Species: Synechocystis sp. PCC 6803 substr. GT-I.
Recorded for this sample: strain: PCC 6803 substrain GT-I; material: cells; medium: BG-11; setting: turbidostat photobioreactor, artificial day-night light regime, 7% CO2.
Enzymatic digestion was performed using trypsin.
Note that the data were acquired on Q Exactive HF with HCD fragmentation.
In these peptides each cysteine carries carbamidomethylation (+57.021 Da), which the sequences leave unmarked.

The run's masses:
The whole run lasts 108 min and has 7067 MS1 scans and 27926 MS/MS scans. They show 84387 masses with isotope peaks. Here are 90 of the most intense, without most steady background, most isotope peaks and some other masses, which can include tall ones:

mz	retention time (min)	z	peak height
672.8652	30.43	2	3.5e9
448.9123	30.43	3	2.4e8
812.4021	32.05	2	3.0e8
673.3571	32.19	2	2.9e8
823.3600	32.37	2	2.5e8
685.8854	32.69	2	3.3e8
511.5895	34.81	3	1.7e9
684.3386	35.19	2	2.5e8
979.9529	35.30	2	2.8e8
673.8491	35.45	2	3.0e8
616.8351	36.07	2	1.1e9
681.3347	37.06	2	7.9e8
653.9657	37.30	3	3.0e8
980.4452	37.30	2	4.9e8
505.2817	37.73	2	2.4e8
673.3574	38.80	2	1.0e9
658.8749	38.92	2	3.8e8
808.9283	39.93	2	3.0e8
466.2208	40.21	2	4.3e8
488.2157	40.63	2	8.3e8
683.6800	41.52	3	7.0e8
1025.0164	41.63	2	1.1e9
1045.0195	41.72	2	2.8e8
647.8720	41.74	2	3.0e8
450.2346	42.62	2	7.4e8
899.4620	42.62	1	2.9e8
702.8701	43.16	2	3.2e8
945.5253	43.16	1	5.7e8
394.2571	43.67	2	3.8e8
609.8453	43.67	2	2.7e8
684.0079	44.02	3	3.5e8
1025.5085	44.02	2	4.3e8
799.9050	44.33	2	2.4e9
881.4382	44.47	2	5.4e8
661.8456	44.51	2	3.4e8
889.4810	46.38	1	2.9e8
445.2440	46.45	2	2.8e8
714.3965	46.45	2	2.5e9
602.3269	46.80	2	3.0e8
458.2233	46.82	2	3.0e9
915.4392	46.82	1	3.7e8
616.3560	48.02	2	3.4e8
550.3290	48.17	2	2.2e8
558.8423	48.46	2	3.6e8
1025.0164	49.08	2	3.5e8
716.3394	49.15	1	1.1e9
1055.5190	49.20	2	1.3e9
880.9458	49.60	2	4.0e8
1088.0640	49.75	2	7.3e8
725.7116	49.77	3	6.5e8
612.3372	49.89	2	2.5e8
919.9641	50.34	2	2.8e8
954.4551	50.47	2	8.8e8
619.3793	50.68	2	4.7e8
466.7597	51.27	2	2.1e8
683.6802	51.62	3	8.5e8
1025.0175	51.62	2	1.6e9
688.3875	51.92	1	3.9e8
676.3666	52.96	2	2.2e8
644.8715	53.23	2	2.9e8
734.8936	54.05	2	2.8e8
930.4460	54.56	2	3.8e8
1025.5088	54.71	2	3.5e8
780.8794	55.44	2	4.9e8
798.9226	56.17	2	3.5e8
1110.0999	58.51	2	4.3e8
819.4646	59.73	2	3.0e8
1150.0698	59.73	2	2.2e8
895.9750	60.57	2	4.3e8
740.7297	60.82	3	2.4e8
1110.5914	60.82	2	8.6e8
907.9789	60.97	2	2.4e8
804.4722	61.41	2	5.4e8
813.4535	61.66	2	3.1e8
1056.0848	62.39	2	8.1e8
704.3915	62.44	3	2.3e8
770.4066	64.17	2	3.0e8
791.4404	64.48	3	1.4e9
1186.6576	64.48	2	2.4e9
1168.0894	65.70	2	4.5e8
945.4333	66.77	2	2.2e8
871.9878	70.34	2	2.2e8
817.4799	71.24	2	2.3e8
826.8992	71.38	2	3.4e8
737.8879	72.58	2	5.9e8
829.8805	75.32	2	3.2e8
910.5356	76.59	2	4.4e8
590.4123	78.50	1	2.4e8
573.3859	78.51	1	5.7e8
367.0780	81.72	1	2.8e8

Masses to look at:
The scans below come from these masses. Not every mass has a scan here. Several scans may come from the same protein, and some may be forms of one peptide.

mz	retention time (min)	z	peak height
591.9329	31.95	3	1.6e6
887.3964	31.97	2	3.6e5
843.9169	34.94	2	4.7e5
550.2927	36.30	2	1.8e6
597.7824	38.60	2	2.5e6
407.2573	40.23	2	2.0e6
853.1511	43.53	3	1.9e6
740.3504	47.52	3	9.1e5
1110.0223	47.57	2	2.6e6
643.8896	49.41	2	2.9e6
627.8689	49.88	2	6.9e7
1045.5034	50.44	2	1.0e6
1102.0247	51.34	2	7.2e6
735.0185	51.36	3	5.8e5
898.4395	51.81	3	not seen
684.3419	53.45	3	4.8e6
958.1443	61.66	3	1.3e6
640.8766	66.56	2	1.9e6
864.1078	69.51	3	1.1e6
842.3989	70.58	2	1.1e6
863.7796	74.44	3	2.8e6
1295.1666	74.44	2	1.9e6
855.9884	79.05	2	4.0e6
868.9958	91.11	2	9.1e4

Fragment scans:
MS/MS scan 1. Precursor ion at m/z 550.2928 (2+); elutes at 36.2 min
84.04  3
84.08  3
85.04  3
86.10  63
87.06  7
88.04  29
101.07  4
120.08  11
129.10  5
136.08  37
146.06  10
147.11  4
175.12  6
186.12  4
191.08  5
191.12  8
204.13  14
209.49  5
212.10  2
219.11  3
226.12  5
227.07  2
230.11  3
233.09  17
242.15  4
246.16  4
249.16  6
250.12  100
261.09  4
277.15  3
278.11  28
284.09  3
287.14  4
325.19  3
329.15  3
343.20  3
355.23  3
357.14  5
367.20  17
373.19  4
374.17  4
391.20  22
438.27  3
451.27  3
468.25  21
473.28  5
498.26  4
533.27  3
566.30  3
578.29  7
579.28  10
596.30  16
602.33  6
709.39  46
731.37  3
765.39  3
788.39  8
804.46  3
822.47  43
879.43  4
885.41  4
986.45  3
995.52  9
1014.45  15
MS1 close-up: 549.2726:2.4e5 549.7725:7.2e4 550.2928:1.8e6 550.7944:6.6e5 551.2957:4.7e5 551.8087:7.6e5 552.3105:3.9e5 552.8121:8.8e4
Explained peaks: 147.11: y1 +K | 204.13: y2 +G | 367.20: y3 +Y | 468.25: y4 +T | 596.30: y5 +Q | 709.39: y6 +L | 822.47: y7 +L | 278.11: b2 +NY | 391.20: b3 +L | 129.10: y1-H2O | 186.12: y2-H2O | 578.29: y5-H2O | 579.28: y5-NH3 | 804.46: y7-H2O | 261.09: b2-NH3 | 373.19: b3-H2O | 374.17: b3-NH3 | 879.43: b7-NH3 | 87.06: a1 | 250.12: a2 | 212.10: internal QT-H2O | 230.11: internal QT | 242.15: internal LQ | 249.16: internal YL-CO | 277.15: internal YL | 325.19: internal LQT-H2O | 343.20: internal LQT | 355.23: internal LLQ | 84.04: imm Q-NH3 | 84.08: imm K-NH3 | 86.10: imm L/I | 101.07: imm Q | 136.08: imm Y
Call: NYLLQTYGK
Est. probability: 0.99
Protein: Uncharacterized protein slr1353 (slr1353, P42350)

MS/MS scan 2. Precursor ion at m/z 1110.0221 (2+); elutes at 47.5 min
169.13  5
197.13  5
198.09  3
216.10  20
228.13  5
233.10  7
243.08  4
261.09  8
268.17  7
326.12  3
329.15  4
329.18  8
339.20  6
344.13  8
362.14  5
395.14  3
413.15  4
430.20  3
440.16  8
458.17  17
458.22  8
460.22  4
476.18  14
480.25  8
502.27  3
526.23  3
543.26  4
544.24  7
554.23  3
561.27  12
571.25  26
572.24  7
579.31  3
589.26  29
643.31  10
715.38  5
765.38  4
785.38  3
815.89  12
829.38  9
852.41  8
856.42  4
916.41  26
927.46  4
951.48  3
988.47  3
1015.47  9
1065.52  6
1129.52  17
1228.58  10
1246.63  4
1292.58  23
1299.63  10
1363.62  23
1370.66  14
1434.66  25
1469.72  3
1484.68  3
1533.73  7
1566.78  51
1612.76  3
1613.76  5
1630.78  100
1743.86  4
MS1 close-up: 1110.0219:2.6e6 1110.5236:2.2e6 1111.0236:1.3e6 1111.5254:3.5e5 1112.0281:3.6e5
Explained peaks: 480.25: y4 | 643.31: y5 +Y | 829.38: y7 +GE | 916.41: y8 +S | 1015.47: y9 +V | 1129.52: y10 +N | 1292.58: y11 +Y | 1363.62: y12 +A | 1434.66: y13 +A | 1533.73: y14 +V | 1630.78: y15 +P | 815.89: y15 2+ | 1743.86: y16 +L | 261.09: b2 +EM | 362.14: b3 +T | 476.18: b4 +N | 589.26: b5 +L | 785.38: b7 +PV | 856.42: b8 +A | 927.46: b9 +A | 579.31: y5-CH4SO | 765.38: y7-CH4SO | 852.41: y8-CH4SO | 951.48: y9-CH4SO | 1065.52: y10-CH4SO | 1228.58: y11-CH4SO | 1299.63: y12-CH4SO | 1370.66: y13-CH4SO | 1469.72: y14-CH4SO | 1566.78: y15-CH4SO | 1612.76: y15-H2O | 1613.76: y15-NH3 | 243.08: b2-H2O | 344.13: b3-H2O | 458.17: b4-H2O | 571.25: b5-H2O | 572.24: b5-NH3 | 233.10: a2 | 561.27: a5 | 169.13: internal PV-CO | 197.13: internal PV | 198.09: internal TN-H2O | 216.10: internal TN | 228.13: internal NL | 268.17: internal PVA | 329.18: internal TNL | 339.20: internal PVAA | 460.22: internal MTNL | 502.27: internal PVAAY
Call: EMTNLPVAAYNVSGEYSM[+15.9949]VK
Est. probability: 0.99
Protein: Delta-aminolevulinic acid dehydratase (hemB, P77969)

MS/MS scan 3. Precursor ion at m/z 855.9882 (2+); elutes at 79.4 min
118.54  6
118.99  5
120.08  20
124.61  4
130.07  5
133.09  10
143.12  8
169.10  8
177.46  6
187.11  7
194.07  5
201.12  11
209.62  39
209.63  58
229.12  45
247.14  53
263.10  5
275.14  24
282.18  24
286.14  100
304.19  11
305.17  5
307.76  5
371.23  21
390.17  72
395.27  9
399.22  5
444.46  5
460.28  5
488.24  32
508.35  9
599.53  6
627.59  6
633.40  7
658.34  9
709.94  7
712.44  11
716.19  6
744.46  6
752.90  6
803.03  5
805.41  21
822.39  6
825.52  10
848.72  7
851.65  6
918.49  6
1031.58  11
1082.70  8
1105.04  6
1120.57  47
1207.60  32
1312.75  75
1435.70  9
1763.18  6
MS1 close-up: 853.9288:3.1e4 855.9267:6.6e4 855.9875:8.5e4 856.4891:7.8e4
Explained peaks: 488.24: y4 | 658.34: y6 +GI | 805.41: y7 +F | 918.49: y8 +L | 1031.58: y9 +I | 1312.75: y12 +PAI | 229.12: b2 +DL | 286.14: b3 +G | 399.22: b4 +I | 201.12: a2 | 371.23: a4 | 282.18: internal IPA | 395.27: internal IPAI | 508.35: internal PAIIL | 120.08: imm F
Call: DLGIPAIILFGIPEDK
Est. probability: 0.99
Protein: Delta-aminolevulinic acid dehydratase (hemB, P77969)

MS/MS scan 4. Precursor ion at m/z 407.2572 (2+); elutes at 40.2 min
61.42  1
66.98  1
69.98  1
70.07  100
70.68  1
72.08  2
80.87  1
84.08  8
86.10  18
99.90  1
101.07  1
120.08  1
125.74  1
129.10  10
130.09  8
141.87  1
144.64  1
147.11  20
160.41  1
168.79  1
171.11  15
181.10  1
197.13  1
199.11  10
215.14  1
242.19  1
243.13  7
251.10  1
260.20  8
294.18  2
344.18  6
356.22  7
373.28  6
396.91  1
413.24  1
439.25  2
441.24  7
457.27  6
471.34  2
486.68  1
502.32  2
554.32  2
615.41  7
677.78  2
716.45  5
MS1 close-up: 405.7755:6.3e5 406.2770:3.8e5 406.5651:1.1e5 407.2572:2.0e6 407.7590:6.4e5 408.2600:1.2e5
Explained peaks: 147.11: y1 +K | 260.20: y2 +L | 373.28: y3 +L | 502.32: y4 +E | 615.41: y5 +L | 716.45: y6 +T | 199.11: b2 +PT | 441.24: b4 +LE | 554.32: b5 +L | 129.10: y1-H2O | 130.09: y1-NH3 | 242.19: y2-H2O | 181.10: b2-H2O | 294.18: b3-H2O | 171.11: a2 | 413.24: a4 | 197.13: internal TL-H2O | 215.14: internal TL | 243.13: internal LE | 344.18: internal TLE | 356.22: internal LEL | 457.27: internal TLEL | 70.07: imm P | 84.08: imm K-NH3 | 86.10: imm L/I
Call: PTLELLK
Est. probability: 0.99
Protein: Delta-aminolevulinic acid dehydratase (hemB, P77969)

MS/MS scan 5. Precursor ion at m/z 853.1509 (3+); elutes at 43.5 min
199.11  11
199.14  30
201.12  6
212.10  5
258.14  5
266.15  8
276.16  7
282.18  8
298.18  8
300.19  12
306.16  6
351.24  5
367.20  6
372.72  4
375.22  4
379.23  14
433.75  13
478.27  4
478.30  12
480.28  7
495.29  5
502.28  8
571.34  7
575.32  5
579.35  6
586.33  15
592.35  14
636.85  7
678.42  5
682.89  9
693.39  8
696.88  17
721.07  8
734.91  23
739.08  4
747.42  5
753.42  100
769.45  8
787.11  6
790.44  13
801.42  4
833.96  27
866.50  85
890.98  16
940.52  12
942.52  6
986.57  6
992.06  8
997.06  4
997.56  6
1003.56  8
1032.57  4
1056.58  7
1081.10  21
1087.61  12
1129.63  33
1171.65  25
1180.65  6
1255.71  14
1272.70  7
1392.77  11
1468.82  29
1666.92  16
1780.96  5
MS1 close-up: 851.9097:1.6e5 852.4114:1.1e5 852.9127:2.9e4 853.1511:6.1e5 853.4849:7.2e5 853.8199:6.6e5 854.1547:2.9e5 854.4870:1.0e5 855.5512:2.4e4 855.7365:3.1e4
Explained peaks: 276.16: y2 +EK | 375.22: y3 +V | 571.34: y5 +PV | 769.45: y7 +PT | 866.50: y8 +P | 433.75: y8 2+ | 1003.56: y9 +H | 502.28: y9 2+ | 1171.65: y11 +PA | 586.33: y11 2+ | 1272.70: y12 +T | 636.85: y12 2+ | 1468.82: y14 +PV | 734.91: y14 2+ | 1666.92: y16 +PT | 833.96: y16 2+ | 1780.96: y17 +N | 890.98: y17 2+ | 940.52: y18 2+ +V | 997.06: y19 2+ +I | 1032.57: y20 2+ +A | 1081.10: y21 2+ +P | 1129.63: y22 2+ +P | 753.42: y22 3+ | 787.11: y23 3+ +T | 199.14: b2 +VV | 300.19: b3 +T | 678.42: b7 | 258.14: y2-H2O | 1056.58: y10-H2O | 282.18: b3-H2O | 379.23: b4-H2O | 199.11: internal TP | 201.12: internal VT | 212.10: internal NP | 266.15: internal PPA | 298.18: internal VTP | 306.16: internal PAH | 367.20: internal TPPA | 478.30: internal PPAIV | 495.29: internal PAIVN | 592.35: internal PPAIVN | 997.56: y19 2+ M+1
Call: VVTPPAIVNPTPVTPAHPPTPVVEK
Est. probability: 0.99
Protein: Uncharacterized protein slr1353 (slr1353, P42350)

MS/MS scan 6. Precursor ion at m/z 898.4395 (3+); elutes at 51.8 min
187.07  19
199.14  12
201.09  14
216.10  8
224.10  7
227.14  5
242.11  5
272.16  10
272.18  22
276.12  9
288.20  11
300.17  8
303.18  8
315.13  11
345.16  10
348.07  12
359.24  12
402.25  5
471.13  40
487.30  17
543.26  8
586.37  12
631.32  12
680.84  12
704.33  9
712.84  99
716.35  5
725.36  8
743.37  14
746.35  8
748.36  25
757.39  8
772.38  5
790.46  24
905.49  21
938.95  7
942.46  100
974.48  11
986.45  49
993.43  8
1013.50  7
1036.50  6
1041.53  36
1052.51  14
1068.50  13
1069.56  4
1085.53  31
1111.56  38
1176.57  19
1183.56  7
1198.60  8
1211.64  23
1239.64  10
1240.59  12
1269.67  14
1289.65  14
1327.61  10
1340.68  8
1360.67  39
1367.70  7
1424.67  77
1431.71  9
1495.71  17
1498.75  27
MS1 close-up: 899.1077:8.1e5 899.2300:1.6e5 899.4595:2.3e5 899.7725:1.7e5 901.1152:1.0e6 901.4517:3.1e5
Explained peaks: 288.20: y2 +IR | 359.24: y3 +A | 487.30: y4 +Q | 586.37: y5 +V | 790.46: y7 +GF | 905.49: y8 +D | 1052.51: y9 +M[+15.9949] | 1183.56: y10 +M | 1240.59: y11 +G | 1327.61: y12 +S | 1424.67: y13 +P | 712.84: y13 2+ | 1495.71: y14 +A | 748.36: y14 2+ | 272.16: b3 +TAV | 743.37: b8 | 986.45: b11 +GAD | 1085.53: b12 +V | 1198.60: b13 +I | 1360.67: y13-CH4SO | 680.84: y13-CH4SO 2+ | 1431.71: y14-CH4SO | 716.35: y14-CH4SO 2+ | 938.95: y18-NH3 2+ | 725.36: b8-H2O | 187.07: internal AD | 216.10: internal SQ | 224.10: internal PSG-H2O | 242.11: internal PSG | 315.13: internal AGAD
Call: TAVSQANAGADVIAPSGMM[+15.9949]DGFVQAIR
Est. probability: 0.98
Protein: Delta-aminolevulinic acid dehydratase (hemB, P77969)

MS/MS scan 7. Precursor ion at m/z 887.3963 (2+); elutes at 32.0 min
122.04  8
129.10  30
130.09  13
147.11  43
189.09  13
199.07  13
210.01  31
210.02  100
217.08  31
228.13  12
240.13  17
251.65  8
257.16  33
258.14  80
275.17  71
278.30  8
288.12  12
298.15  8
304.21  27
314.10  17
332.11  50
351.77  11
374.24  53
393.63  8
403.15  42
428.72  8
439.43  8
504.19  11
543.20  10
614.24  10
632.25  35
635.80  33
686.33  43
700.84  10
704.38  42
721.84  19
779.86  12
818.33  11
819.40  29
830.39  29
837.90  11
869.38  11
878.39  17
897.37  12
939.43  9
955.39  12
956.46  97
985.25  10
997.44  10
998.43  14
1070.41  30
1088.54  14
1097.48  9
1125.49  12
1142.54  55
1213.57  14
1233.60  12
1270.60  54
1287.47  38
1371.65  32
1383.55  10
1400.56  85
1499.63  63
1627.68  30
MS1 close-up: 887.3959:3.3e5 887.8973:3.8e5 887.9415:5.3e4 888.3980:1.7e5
Explained peaks: 147.11: y1 +K | 275.17: y2 +Q | 374.24: y3 +V | 704.38: y6 +CGI | 819.40: y7 +D | 956.46: y8 +H | 1142.54: y9 +W | 1213.57: y10 +A | 1270.60: y11 +G | 635.80: y11 2+ | 1371.65: y12 +T | 686.33: y12 2+ | 721.84: y13 2+ +A | 217.08: b2 +DT | 332.11: b3 +D | 403.15: b4 +A | 504.19: b5 +T | 632.25: b7 +GA | 818.33: b8 +W | 955.39: b9 +H | 1070.41: b10 +D | 1287.47: b12 +CG | 1400.56: b13 +I | 1499.63: b14 +V | 1627.68: b15 +Q | 129.10: y1-H2O | 130.09: y1-NH3 | 257.16: y2-H2O | 258.14: y2-NH3 | 939.43: y8-NH3 | 199.07: b2-H2O | 314.10: b3-H2O | 543.20: b6-H2O | 614.24: b7-H2O | 189.09: a2 | 878.39: precursor-H2O 2+ | 228.13: internal VQ | 288.12: internal TDA
Call: DTDATGAWHDCGIVQK
Est. probability: 0.99
Protein: Delta-aminolevulinic acid dehydratase (hemB, P77969)

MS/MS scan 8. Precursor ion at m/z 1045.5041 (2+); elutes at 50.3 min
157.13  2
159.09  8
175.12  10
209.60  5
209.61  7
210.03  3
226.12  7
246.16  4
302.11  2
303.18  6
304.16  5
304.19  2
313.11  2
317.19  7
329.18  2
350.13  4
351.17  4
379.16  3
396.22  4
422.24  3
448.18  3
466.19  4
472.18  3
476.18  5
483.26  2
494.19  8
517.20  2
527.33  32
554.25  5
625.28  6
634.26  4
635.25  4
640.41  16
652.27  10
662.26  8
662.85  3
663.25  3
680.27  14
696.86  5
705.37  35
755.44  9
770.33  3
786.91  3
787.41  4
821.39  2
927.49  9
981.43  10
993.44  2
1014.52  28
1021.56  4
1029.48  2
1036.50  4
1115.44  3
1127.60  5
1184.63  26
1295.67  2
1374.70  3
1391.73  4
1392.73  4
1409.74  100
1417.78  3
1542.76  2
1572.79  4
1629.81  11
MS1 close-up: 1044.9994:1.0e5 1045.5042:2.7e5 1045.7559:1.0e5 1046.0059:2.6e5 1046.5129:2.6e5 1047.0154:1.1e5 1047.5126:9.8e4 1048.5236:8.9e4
Explained peaks: 175.12: y1 +R | 246.16: y2 +A | 317.19: y3 +A | 527.33: y5 +PI | 640.41: y6 +I | 755.44: y7 +D | 927.49: y9 +GD | 1014.52: y10 +S | 1127.60: y11 +L | 1184.63: y12 +G | 1409.74: y14 +PQ | 705.37: y14 2+ | 786.91: y15 2+ +Y | 1629.81: y16 +G | 302.11: b2 +WD | 517.20: b5 +GTG | 680.27: b6 +Y | 1295.67: y13-NH3 | 1391.73: y14-H2O | 696.86: y14-NH3 2+ | 662.26: b6-H2O | 652.27: a6 | 1036.50: precursor-NH3 2+ | 226.12: internal PQ | 379.16: internal GTGY | 396.22: internal PQGL | 483.26: internal PQGLS | 159.09: imm W | 787.41: y15 2+ M+1 | 1392.73: y14-H2O M+1
Call: WDGTGYPQGLSGDDIPIAAR isolated at M+1
Est. probability: 0.99
Protein: Regulatory components of sensory transduction system (slr2100, P73928)

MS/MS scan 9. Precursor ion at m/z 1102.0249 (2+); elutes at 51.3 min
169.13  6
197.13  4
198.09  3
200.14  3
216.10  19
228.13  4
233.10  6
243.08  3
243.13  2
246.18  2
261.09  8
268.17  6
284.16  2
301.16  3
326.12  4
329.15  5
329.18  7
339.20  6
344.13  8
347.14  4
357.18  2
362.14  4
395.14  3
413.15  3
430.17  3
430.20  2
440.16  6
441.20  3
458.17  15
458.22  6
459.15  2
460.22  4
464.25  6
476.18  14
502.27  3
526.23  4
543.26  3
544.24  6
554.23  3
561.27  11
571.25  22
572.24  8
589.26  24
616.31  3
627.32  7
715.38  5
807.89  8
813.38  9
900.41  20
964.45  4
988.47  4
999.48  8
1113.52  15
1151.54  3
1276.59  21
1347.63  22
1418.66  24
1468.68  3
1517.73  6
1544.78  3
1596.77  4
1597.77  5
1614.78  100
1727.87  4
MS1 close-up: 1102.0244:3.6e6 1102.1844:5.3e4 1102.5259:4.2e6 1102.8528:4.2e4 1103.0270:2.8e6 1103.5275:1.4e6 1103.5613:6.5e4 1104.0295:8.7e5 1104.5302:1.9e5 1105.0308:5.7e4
Relative to scan 2, the neutral mass is about 15.99 Da lighter. Recurring here: scan 2's b2, b3, b4 and b5. Moved by the same mass: scan 2's y4 to 464.25, y5 to 627.32, y7 to 813.38, y8 to 900.41, y9 to 999.48.
Explained peaks: 246.18: y2 +VK | 464.25: y4 +SM | 627.32: y5 +Y | 813.38: y7 +GE | 900.41: y8 +S | 999.48: y9 +V | 1113.52: y10 +N | 1276.59: y11 +Y | 1347.63: y12 +A | 1418.66: y13 +A | 1517.73: y14 +V | 1614.78: y15 +P | 807.89: y15 2+ | 1727.87: y16 +L | 261.09: b2 +EM | 362.14: b3 +T | 476.18: b4 +N | 589.26: b5 +L | 1596.77: y15-H2O | 1597.77: y15-NH3 | 243.08: b2-H2O | 344.13: b3-H2O | 458.17: b4-H2O | 459.15: b4-NH3 | 571.25: b5-H2O | 572.24: b5-NH3 | 233.10: a2 | 561.27: a5 | 169.13: internal PV-CO | 197.13: internal PV | 198.09: internal TN-H2O | 200.14: internal NL-CO | 216.10: internal TN | 228.13: internal NL | 268.17: internal PVA | 329.18: internal TNL | 339.20: internal PVAA | 347.14: internal MTN | 460.22: internal MTNL | 502.27: internal PVAAY | 616.31: internal PVAAYN
Call: EMTNLPVAAYNVSGEYSMVK
Est. probability: 0.99
Protein: Delta-aminolevulinic acid dehydratase (hemB, P77969)

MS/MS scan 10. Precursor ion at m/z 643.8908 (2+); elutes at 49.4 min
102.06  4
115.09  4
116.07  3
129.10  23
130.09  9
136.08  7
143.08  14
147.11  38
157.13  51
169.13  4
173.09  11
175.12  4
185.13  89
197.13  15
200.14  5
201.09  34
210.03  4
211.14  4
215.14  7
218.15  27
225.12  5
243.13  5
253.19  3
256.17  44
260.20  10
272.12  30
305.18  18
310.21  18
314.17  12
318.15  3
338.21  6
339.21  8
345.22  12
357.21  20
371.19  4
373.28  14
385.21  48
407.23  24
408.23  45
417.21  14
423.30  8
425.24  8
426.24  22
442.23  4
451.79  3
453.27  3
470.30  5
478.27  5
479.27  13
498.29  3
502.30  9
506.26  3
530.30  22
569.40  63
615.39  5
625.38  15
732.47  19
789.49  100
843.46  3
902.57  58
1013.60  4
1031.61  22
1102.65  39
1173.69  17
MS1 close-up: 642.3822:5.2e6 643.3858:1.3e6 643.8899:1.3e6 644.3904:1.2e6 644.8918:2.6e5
Explained peaks: 147.11: y1 +K | 260.20: y2 +I | 373.28: y3 +I | 569.40: y5 +PV | 732.47: y6 +Y | 789.49: y7 +G | 902.57: y8 +I | 451.79: y8 2+ | 1031.61: y9 +E | 1102.65: y10 +A | 1173.69: y11 +A | 185.13: b2 +IA | 256.17: b3 +A | 385.21: b4 +E | 498.29: b5 +I | 129.10: y1-H2O | 130.09: y1-NH3 | 1013.60: y9-H2O | 157.13: a2 | 357.21: a4 | 470.30: a5 | 115.09: internal AA-CO | 143.08: internal AA | 169.13: internal PV-CO | 173.09: internal AE-CO | 197.13: internal PV | 201.09: internal AE | 215.14: internal EI-CO | 225.12: internal EI-H2O | 243.13: internal EI | 272.12: internal AAE | 310.21: internal PVI | 314.17: internal AEI | 318.15: internal GYP | 371.19: internal AEIG | 417.21: internal GYPV | 423.30: internal PVII | 102.06: imm E | 136.08: imm Y
Call: IAAEIGYPVIIK
Est. probability: 0.99
Protein: Biotin carboxylase (accC, Q55160)

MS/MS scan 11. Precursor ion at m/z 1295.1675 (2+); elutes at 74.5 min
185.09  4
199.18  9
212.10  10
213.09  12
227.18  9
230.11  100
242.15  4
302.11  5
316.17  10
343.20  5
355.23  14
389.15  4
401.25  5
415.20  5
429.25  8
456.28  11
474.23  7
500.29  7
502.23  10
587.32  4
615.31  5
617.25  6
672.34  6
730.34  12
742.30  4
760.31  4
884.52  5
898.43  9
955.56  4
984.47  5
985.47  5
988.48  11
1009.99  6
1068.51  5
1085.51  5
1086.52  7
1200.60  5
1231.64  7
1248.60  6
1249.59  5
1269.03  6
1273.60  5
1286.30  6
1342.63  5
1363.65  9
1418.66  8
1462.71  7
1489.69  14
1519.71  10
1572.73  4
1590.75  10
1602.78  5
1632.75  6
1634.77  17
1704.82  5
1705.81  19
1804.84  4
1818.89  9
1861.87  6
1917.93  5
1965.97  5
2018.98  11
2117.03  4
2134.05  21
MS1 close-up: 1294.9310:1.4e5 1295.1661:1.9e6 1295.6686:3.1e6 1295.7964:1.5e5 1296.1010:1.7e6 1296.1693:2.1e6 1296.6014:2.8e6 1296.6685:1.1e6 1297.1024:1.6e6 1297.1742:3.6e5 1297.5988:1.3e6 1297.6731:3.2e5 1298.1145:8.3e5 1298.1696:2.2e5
Explained peaks: 1200.60: y10 | 1363.65: y11 +Y | 1462.71: y12 +V | 1634.77: y14 +GD | 1705.81: y15 +A | 1818.89: y16 +L | 1965.97: y17 +F | 2134.05: y19 +PA | 227.18: b2 +IL | 355.23: b3 +Q | 456.28: b4 +T | 884.52: b8 | 955.56: b9 +A | 2018.98: y18-H2O | 1009.99: y18-H2O 2+ | 2117.03: y19-NH3 | 199.18: a2 | 242.15: internal LAG | 316.17: internal PAF | 343.20: internal LQT | 429.25: internal PAFL | 500.29: internal PAFLA
Call: ILQTPAFLAGDVYTNFIEEHLTP
Est. probability: 0.90
Protein: Biotin carboxylase (accC, Q55160)

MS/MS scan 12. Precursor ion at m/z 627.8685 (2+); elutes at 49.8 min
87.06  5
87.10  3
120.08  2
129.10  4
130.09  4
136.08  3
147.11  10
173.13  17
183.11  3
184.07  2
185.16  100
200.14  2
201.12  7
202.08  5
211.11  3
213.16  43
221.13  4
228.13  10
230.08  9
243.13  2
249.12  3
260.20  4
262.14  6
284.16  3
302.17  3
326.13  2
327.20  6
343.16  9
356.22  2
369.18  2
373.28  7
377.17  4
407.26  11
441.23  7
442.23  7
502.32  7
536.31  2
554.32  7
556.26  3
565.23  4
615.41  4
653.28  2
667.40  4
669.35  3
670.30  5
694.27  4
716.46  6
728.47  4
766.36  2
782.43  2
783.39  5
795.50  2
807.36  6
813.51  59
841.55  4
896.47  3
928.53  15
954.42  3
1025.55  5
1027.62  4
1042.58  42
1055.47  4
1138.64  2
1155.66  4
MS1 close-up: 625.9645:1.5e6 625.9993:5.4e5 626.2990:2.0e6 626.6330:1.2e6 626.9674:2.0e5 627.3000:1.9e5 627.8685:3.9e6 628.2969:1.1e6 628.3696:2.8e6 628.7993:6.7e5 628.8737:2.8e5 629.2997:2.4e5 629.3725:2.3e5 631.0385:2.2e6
Compared with scan 4, this peptide measures about 441.22 Da heavier. The peaks in common include that scan's y1, y2, y3, y4, y5 and y6.
Explained peaks: 147.11: y1 +K | 260.20: y2 +L | 373.28: y3 +L | 502.32: y4 +E | 615.41: y5 +L | 716.46: y6 +T | 813.51: y7 +P | 407.26: y7 2+ | 928.53: y8 +D | 1042.58: y9 +N | 1155.66: y10 +L | 213.16: b2 +VL | 327.20: b3 +N | 442.23: b4 +D | 129.10: y1-H2O | 130.09: y1-NH3 | 795.50: y7-H2O | 1025.55: y9-NH3 | 1138.64: y10-NH3 | 185.16: a2 | 200.14: internal LN-CO | 202.08: internal ND-CO | 228.13: internal LN | 230.08: internal ND | 243.13: internal LE | 343.16: internal LND | 356.22: internal LEL | 441.23: internal PTLE | 554.32: internal PTLEL | 667.40: internal PTLELL | 87.06: imm N
Call: VLNDPTLELLK
Est. probability: 0.99
Protein: Delta-aminolevulinic acid dehydratase (hemB, P77969)

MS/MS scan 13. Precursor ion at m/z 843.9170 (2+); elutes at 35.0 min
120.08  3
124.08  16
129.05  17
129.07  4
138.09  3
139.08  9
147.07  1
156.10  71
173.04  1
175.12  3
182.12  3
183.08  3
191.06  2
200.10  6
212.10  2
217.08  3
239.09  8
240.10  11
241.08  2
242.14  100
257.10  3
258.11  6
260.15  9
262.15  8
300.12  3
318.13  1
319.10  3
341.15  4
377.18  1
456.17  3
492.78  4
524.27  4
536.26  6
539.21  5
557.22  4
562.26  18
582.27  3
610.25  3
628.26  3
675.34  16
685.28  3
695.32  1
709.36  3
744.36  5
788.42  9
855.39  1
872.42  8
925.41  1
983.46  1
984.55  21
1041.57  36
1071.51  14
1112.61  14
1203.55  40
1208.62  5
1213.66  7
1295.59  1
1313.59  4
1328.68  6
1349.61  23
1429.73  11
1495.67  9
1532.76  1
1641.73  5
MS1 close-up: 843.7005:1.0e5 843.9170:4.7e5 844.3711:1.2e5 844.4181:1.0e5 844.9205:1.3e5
Explained peaks: 175.12: y1 +R | 262.15: y2 +S | 377.18: y3 +D | 562.26: y5 +GQ | 675.34: y6 +I | 788.42: y7 +I | 984.55: y9 +PV | 492.78: y9 2+ | 1041.57: y10 +G | 1112.61: y11 +A | 1213.66: y12 +T | 1328.68: y13 +D | 1429.73: y14 +T | 258.11: b2 +EQ | 240.10: b2-H2O | 241.08: b2-NH3 | 341.15: b3-H2O | 456.17: b4-H2O | 557.22: b5-H2O | 628.26: b6-H2O | 685.28: b7-H2O | 300.12: internal TDT-H2O | 318.13: internal TDT
Call: EQTDTAGPVIIGQDSR
Est. probability: 0.99
Protein: Phosphoglucosamine mutase (glmM, P73648)

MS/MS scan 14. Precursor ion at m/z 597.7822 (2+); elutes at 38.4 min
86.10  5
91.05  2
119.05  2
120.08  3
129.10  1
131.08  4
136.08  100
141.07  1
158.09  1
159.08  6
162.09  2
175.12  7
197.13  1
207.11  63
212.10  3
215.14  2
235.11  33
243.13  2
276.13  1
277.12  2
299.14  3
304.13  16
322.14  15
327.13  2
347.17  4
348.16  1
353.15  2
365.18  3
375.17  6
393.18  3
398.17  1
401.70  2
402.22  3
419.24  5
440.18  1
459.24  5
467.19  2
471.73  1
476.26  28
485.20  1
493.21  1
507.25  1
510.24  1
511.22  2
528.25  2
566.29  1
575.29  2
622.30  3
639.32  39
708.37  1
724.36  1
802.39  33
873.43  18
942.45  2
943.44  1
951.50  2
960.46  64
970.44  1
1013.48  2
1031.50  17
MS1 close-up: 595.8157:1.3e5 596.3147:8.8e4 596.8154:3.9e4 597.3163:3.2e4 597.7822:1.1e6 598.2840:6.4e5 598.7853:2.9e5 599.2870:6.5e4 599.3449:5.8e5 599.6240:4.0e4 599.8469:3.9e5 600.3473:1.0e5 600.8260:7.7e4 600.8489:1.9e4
Explained peaks: 175.12: y1 +R | 419.24: y3 +PF | 476.26: y4 +G | 639.32: y5 +Y | 802.39: y6 +Y | 401.70: y6 2+ | 873.43: y7 +A | 960.46: y8 +S | 1031.50: y9 +A | 235.11: b2 +YA | 322.14: b3 +S | 393.18: b4 +A | 158.09: y1-NH3 | 402.22: y3-NH3 | 459.24: y4-NH3 | 622.30: y5-NH3 | 942.45: y8-H2O | 471.73: y8-H2O 2+ | 1013.48: y9-H2O | 507.25: y9-H2O 2+ | 304.13: b3-H2O | 375.17: b4-H2O | 207.11: a2 | 365.18: a4 | 131.08: internal AS-CO | 141.07: internal AS-H2O | 159.08: internal AS | 299.14: internal YY-CO | 327.13: internal YY | 398.17: internal AYY | 485.20: internal SAYY | 120.08: imm F | 136.08: imm Y
Call: YASAYYGPFR
Est. probability: 0.99
Protein: Delta-aminolevulinic acid dehydratase (hemB, P77969)

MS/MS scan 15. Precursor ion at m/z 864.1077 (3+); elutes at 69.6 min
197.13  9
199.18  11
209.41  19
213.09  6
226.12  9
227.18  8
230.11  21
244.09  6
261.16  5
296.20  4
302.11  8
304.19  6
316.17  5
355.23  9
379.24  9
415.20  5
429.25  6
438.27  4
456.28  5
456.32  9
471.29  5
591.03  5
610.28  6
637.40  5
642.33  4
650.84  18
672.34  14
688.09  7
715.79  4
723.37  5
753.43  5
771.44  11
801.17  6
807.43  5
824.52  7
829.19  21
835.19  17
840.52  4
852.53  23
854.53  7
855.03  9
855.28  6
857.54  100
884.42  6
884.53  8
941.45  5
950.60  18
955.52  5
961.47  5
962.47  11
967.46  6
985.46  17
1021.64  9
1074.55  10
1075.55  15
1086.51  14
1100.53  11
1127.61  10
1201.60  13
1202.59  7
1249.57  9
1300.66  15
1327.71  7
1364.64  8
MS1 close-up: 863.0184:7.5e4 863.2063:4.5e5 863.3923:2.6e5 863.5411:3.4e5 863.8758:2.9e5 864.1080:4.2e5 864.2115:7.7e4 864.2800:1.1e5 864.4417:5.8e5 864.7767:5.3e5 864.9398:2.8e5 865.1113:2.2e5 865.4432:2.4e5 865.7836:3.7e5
Compared with scan 11, the neutral mass is about 0.98 Da heavier. The peaks in common include that scan's b2, b3, b4 and b8. Moved by the same mass: that scan's y11 to 1364.64.
Explained peaks: 1100.53: y9 | 1364.64: y11 +YT | 227.18: b2 +IL | 355.23: b3 +Q | 456.28: b4 +T | 771.44: b7 +PAF | 884.53: b8 +L | 1127.61: b11 +AGD | 438.27: b4-H2O | 753.43: b7-H2O | 199.18: a2
Call: ILQTPAFLAGDVYTN[+0.9840]FIEEHLTP
Est. probability: 0.75
Runners-up: another sequence or form (0.25)
Protein: Biotin carboxylase (accC, Q55160), if the peptide is right

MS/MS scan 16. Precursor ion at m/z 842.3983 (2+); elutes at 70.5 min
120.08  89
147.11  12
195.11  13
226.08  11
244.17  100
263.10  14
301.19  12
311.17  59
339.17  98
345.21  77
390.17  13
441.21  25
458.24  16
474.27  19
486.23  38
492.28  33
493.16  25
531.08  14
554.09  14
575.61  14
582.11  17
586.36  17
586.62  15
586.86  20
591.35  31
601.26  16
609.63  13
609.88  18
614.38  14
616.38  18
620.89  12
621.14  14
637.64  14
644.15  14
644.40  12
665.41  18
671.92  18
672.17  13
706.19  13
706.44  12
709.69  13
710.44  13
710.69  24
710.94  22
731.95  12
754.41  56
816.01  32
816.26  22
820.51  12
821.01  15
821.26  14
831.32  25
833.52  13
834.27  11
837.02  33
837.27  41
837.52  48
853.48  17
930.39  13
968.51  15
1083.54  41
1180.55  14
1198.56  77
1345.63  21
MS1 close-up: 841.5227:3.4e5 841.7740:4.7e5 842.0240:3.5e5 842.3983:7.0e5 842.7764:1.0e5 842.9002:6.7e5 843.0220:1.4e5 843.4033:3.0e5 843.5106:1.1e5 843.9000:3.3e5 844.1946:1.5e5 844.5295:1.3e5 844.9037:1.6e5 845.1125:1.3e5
Explained peaks: 147.11: y1 +K | 244.17: y2 +P | 345.21: y3 +T | 492.28: y4 +F | 591.35: y5 +V | 754.41: y6 +Y | 853.48: y7 +V | 968.51: y8 +D | 1083.54: y9 +D | 1198.56: y10 +D | 1345.63: y11 +F | 226.08: b2 +[-17.0265]-QN | 339.17: b3 +L | 486.23: b4 +F | 601.26: b5 +D | 831.32: b7 +DD | 930.39: b8 +V | 474.27: y4-H2O | 1180.55: y10-H2O | 311.17: a3 | 458.24: a4 | 263.10: internal FD | 493.16: internal FDDD | 120.08: imm F
Call: [-17.0265]-QNLFDDDVYVFTPK
Est. probability: 0.99
Protein: Probable guanosine-3',5'-bis(diphosphate) 3'-pyrophosphohydrolase (spoT, P74007)

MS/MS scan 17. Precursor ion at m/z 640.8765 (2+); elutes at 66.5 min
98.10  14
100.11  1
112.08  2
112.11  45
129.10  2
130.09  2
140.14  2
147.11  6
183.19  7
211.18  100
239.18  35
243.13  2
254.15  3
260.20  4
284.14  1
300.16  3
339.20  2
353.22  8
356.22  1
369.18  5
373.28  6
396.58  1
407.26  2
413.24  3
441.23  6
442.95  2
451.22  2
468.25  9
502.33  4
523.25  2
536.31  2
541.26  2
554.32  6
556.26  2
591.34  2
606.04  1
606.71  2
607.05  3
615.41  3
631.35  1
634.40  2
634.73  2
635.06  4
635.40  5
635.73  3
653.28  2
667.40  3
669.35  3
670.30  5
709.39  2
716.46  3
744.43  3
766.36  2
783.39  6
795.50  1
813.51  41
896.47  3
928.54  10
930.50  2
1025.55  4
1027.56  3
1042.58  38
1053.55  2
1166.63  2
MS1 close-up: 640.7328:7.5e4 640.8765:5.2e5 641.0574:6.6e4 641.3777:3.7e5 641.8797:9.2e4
Explained peaks: 147.11: y1 +K | 260.20: y2 +L | 373.28: y3 +L | 502.33: y4 +E | 615.41: y5 +L | 716.46: y6 +T | 813.51: y7 +P | 407.26: y7 2+ | 928.54: y8 +D | 1042.58: y9 +N | 239.18: b2 +[+26.0157]-VL | 353.22: b3 +N | 468.25: b4 +D | 129.10: y1-H2O | 130.09: y1-NH3 | 795.50: y7-H2O | 1025.55: y9-NH3 | 451.22: b4-NH3 | 98.10: a1 | 211.18: a2 | 243.13: internal LE | 356.22: internal LEL | 441.23: internal PTLE | 554.32: internal PTLEL | 667.40: internal PTLELL
Call: [+26.0157]-VLNDPTLELLK
Est. probability: 0.40
Runners-up: another sequence or form (0.60)
Protein: Delta-aminolevulinic acid dehydratase (hemB, P77969), if the peptide is right

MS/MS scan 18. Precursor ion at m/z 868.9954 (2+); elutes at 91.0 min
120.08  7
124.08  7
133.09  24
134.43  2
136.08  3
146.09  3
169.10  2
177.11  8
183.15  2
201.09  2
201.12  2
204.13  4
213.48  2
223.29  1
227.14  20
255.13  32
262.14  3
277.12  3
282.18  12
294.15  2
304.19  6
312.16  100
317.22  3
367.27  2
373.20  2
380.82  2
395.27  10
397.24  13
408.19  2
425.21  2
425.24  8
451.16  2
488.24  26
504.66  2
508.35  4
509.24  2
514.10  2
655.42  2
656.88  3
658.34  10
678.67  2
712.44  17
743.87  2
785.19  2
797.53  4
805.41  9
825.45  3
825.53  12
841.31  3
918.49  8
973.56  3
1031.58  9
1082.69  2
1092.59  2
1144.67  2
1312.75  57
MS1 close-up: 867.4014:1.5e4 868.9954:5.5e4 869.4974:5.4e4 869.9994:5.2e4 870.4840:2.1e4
Against scan 3, this peptide measures about 26.01 Da heavier. The peaks in common include that scan's y4, y6, y7, y8, y9 and y12. Moved by the same mass: scan 3's b2 to 255.13, b3 to 312.16, b4 to 425.24.
Explained peaks: 262.14: y2 +DK | 488.24: y4 +PE | 658.34: y6 +GI | 805.41: y7 +F | 918.49: y8 +L | 1031.58: y9 +I | 1144.67: y10 +I | 1312.75: y12 +PA | 656.88: y12 2+ | 255.13: b2 +[+26.0157]-DL | 312.16: b3 +G | 425.24: b4 +I | 294.15: b3-H2O | 227.14: a2 | 397.24: a4 | 169.10: internal PA | 282.18: internal IPA | 395.27: internal IPAI | 508.35: internal PAIIL | 655.42: internal PAIILF | 120.08: imm F
Call: [+26.0157]-DLGIPAIILFGIPEDK
Est. probability: 0.85
Runners-up: another sequence or form (0.15)
Protein: Delta-aminolevulinic acid dehydratase (hemB, P77969)

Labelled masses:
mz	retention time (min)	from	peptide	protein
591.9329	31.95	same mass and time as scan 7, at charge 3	DTDATGAWHDCGIVQK	hemB
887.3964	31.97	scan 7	DTDATGAWHDCGIVQK	hemB
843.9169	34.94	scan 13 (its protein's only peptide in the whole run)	EQTDTAGPVIIGQDSR	glmM (rests on one peptide)
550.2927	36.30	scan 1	NYLLQTYGK	slr1353
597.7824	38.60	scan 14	YASAYYGPFR	hemB
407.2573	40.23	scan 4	PTLELLK	hemB
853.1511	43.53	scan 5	VVTPPAIVNPTPVTPAHPPTPVVEK	slr1353
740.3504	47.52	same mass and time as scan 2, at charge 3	EMTNLPVAAYNVSGEYSM[+15.9949]VK	hemB
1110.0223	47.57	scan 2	EMTNLPVAAYNVSGEYSM[+15.9949]VK	hemB
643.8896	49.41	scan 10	IAAEIGYPVIIK	accC
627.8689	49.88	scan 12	VLNDPTLELLK	hemB
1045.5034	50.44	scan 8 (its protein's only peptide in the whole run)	WDGTGYPQGLSGDDIPIAAR isolated at M+1	Regulatory components of sensory transduction system (P73928) (rests on one peptide)
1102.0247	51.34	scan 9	EMTNLPVAAYNVSGEYSMVK	hemB
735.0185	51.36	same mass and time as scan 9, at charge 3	EMTNLPVAAYNVSGEYSMVK	hemB
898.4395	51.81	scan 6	TAVSQANAGADVIAPSGMM[+15.9949]DGFVQAIR	hemB
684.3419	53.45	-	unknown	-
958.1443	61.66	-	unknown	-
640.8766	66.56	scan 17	[+26.0157]-VLNDPTLELLK (only a guess)	hemB, if the peptide is right
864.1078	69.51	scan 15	ILQTPAFLAGDVYTN[+0.9840]FIEEHLTP (uncertain)	accC, if the peptide is right
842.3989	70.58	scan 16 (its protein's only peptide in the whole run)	[-17.0265]-QNLFDDDVYVFTPK	spoT (rests on one peptide)
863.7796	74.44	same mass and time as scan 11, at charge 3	ILQTPAFLAGDVYTNFIEEHLTP	accC
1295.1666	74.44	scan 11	ILQTPAFLAGDVYTNFIEEHLTP	accC
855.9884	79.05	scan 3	DLGIPAIILFGIPEDK	hemB
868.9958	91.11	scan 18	[+26.0157]-DLGIPAIILFGIPEDK	hemB

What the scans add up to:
- Scans 1 and 5: 2 peptides of Uncharacterized protein slr1353 (slr1353, P42350). These scans cover residues 114-138 and 258-266 of its 291 residues.
- Scans 2, 3, 4, 6, 7, 9, 12, 14 and 18: 7 peptides of Delta-aminolevulinic acid dehydratase (hemB, P77969). These scans cover residues 69-100, 141-151, 153-179, 199-208 and 265-284 of its 327 residues. Scan 17 may belong here too.
- Scans 10 and 11: 2 peptides of Biotin carboxylase (accC, Q55160). These scans cover residues 148-159 and 426-448 of its 448 residues. Scan 15 may belong here too.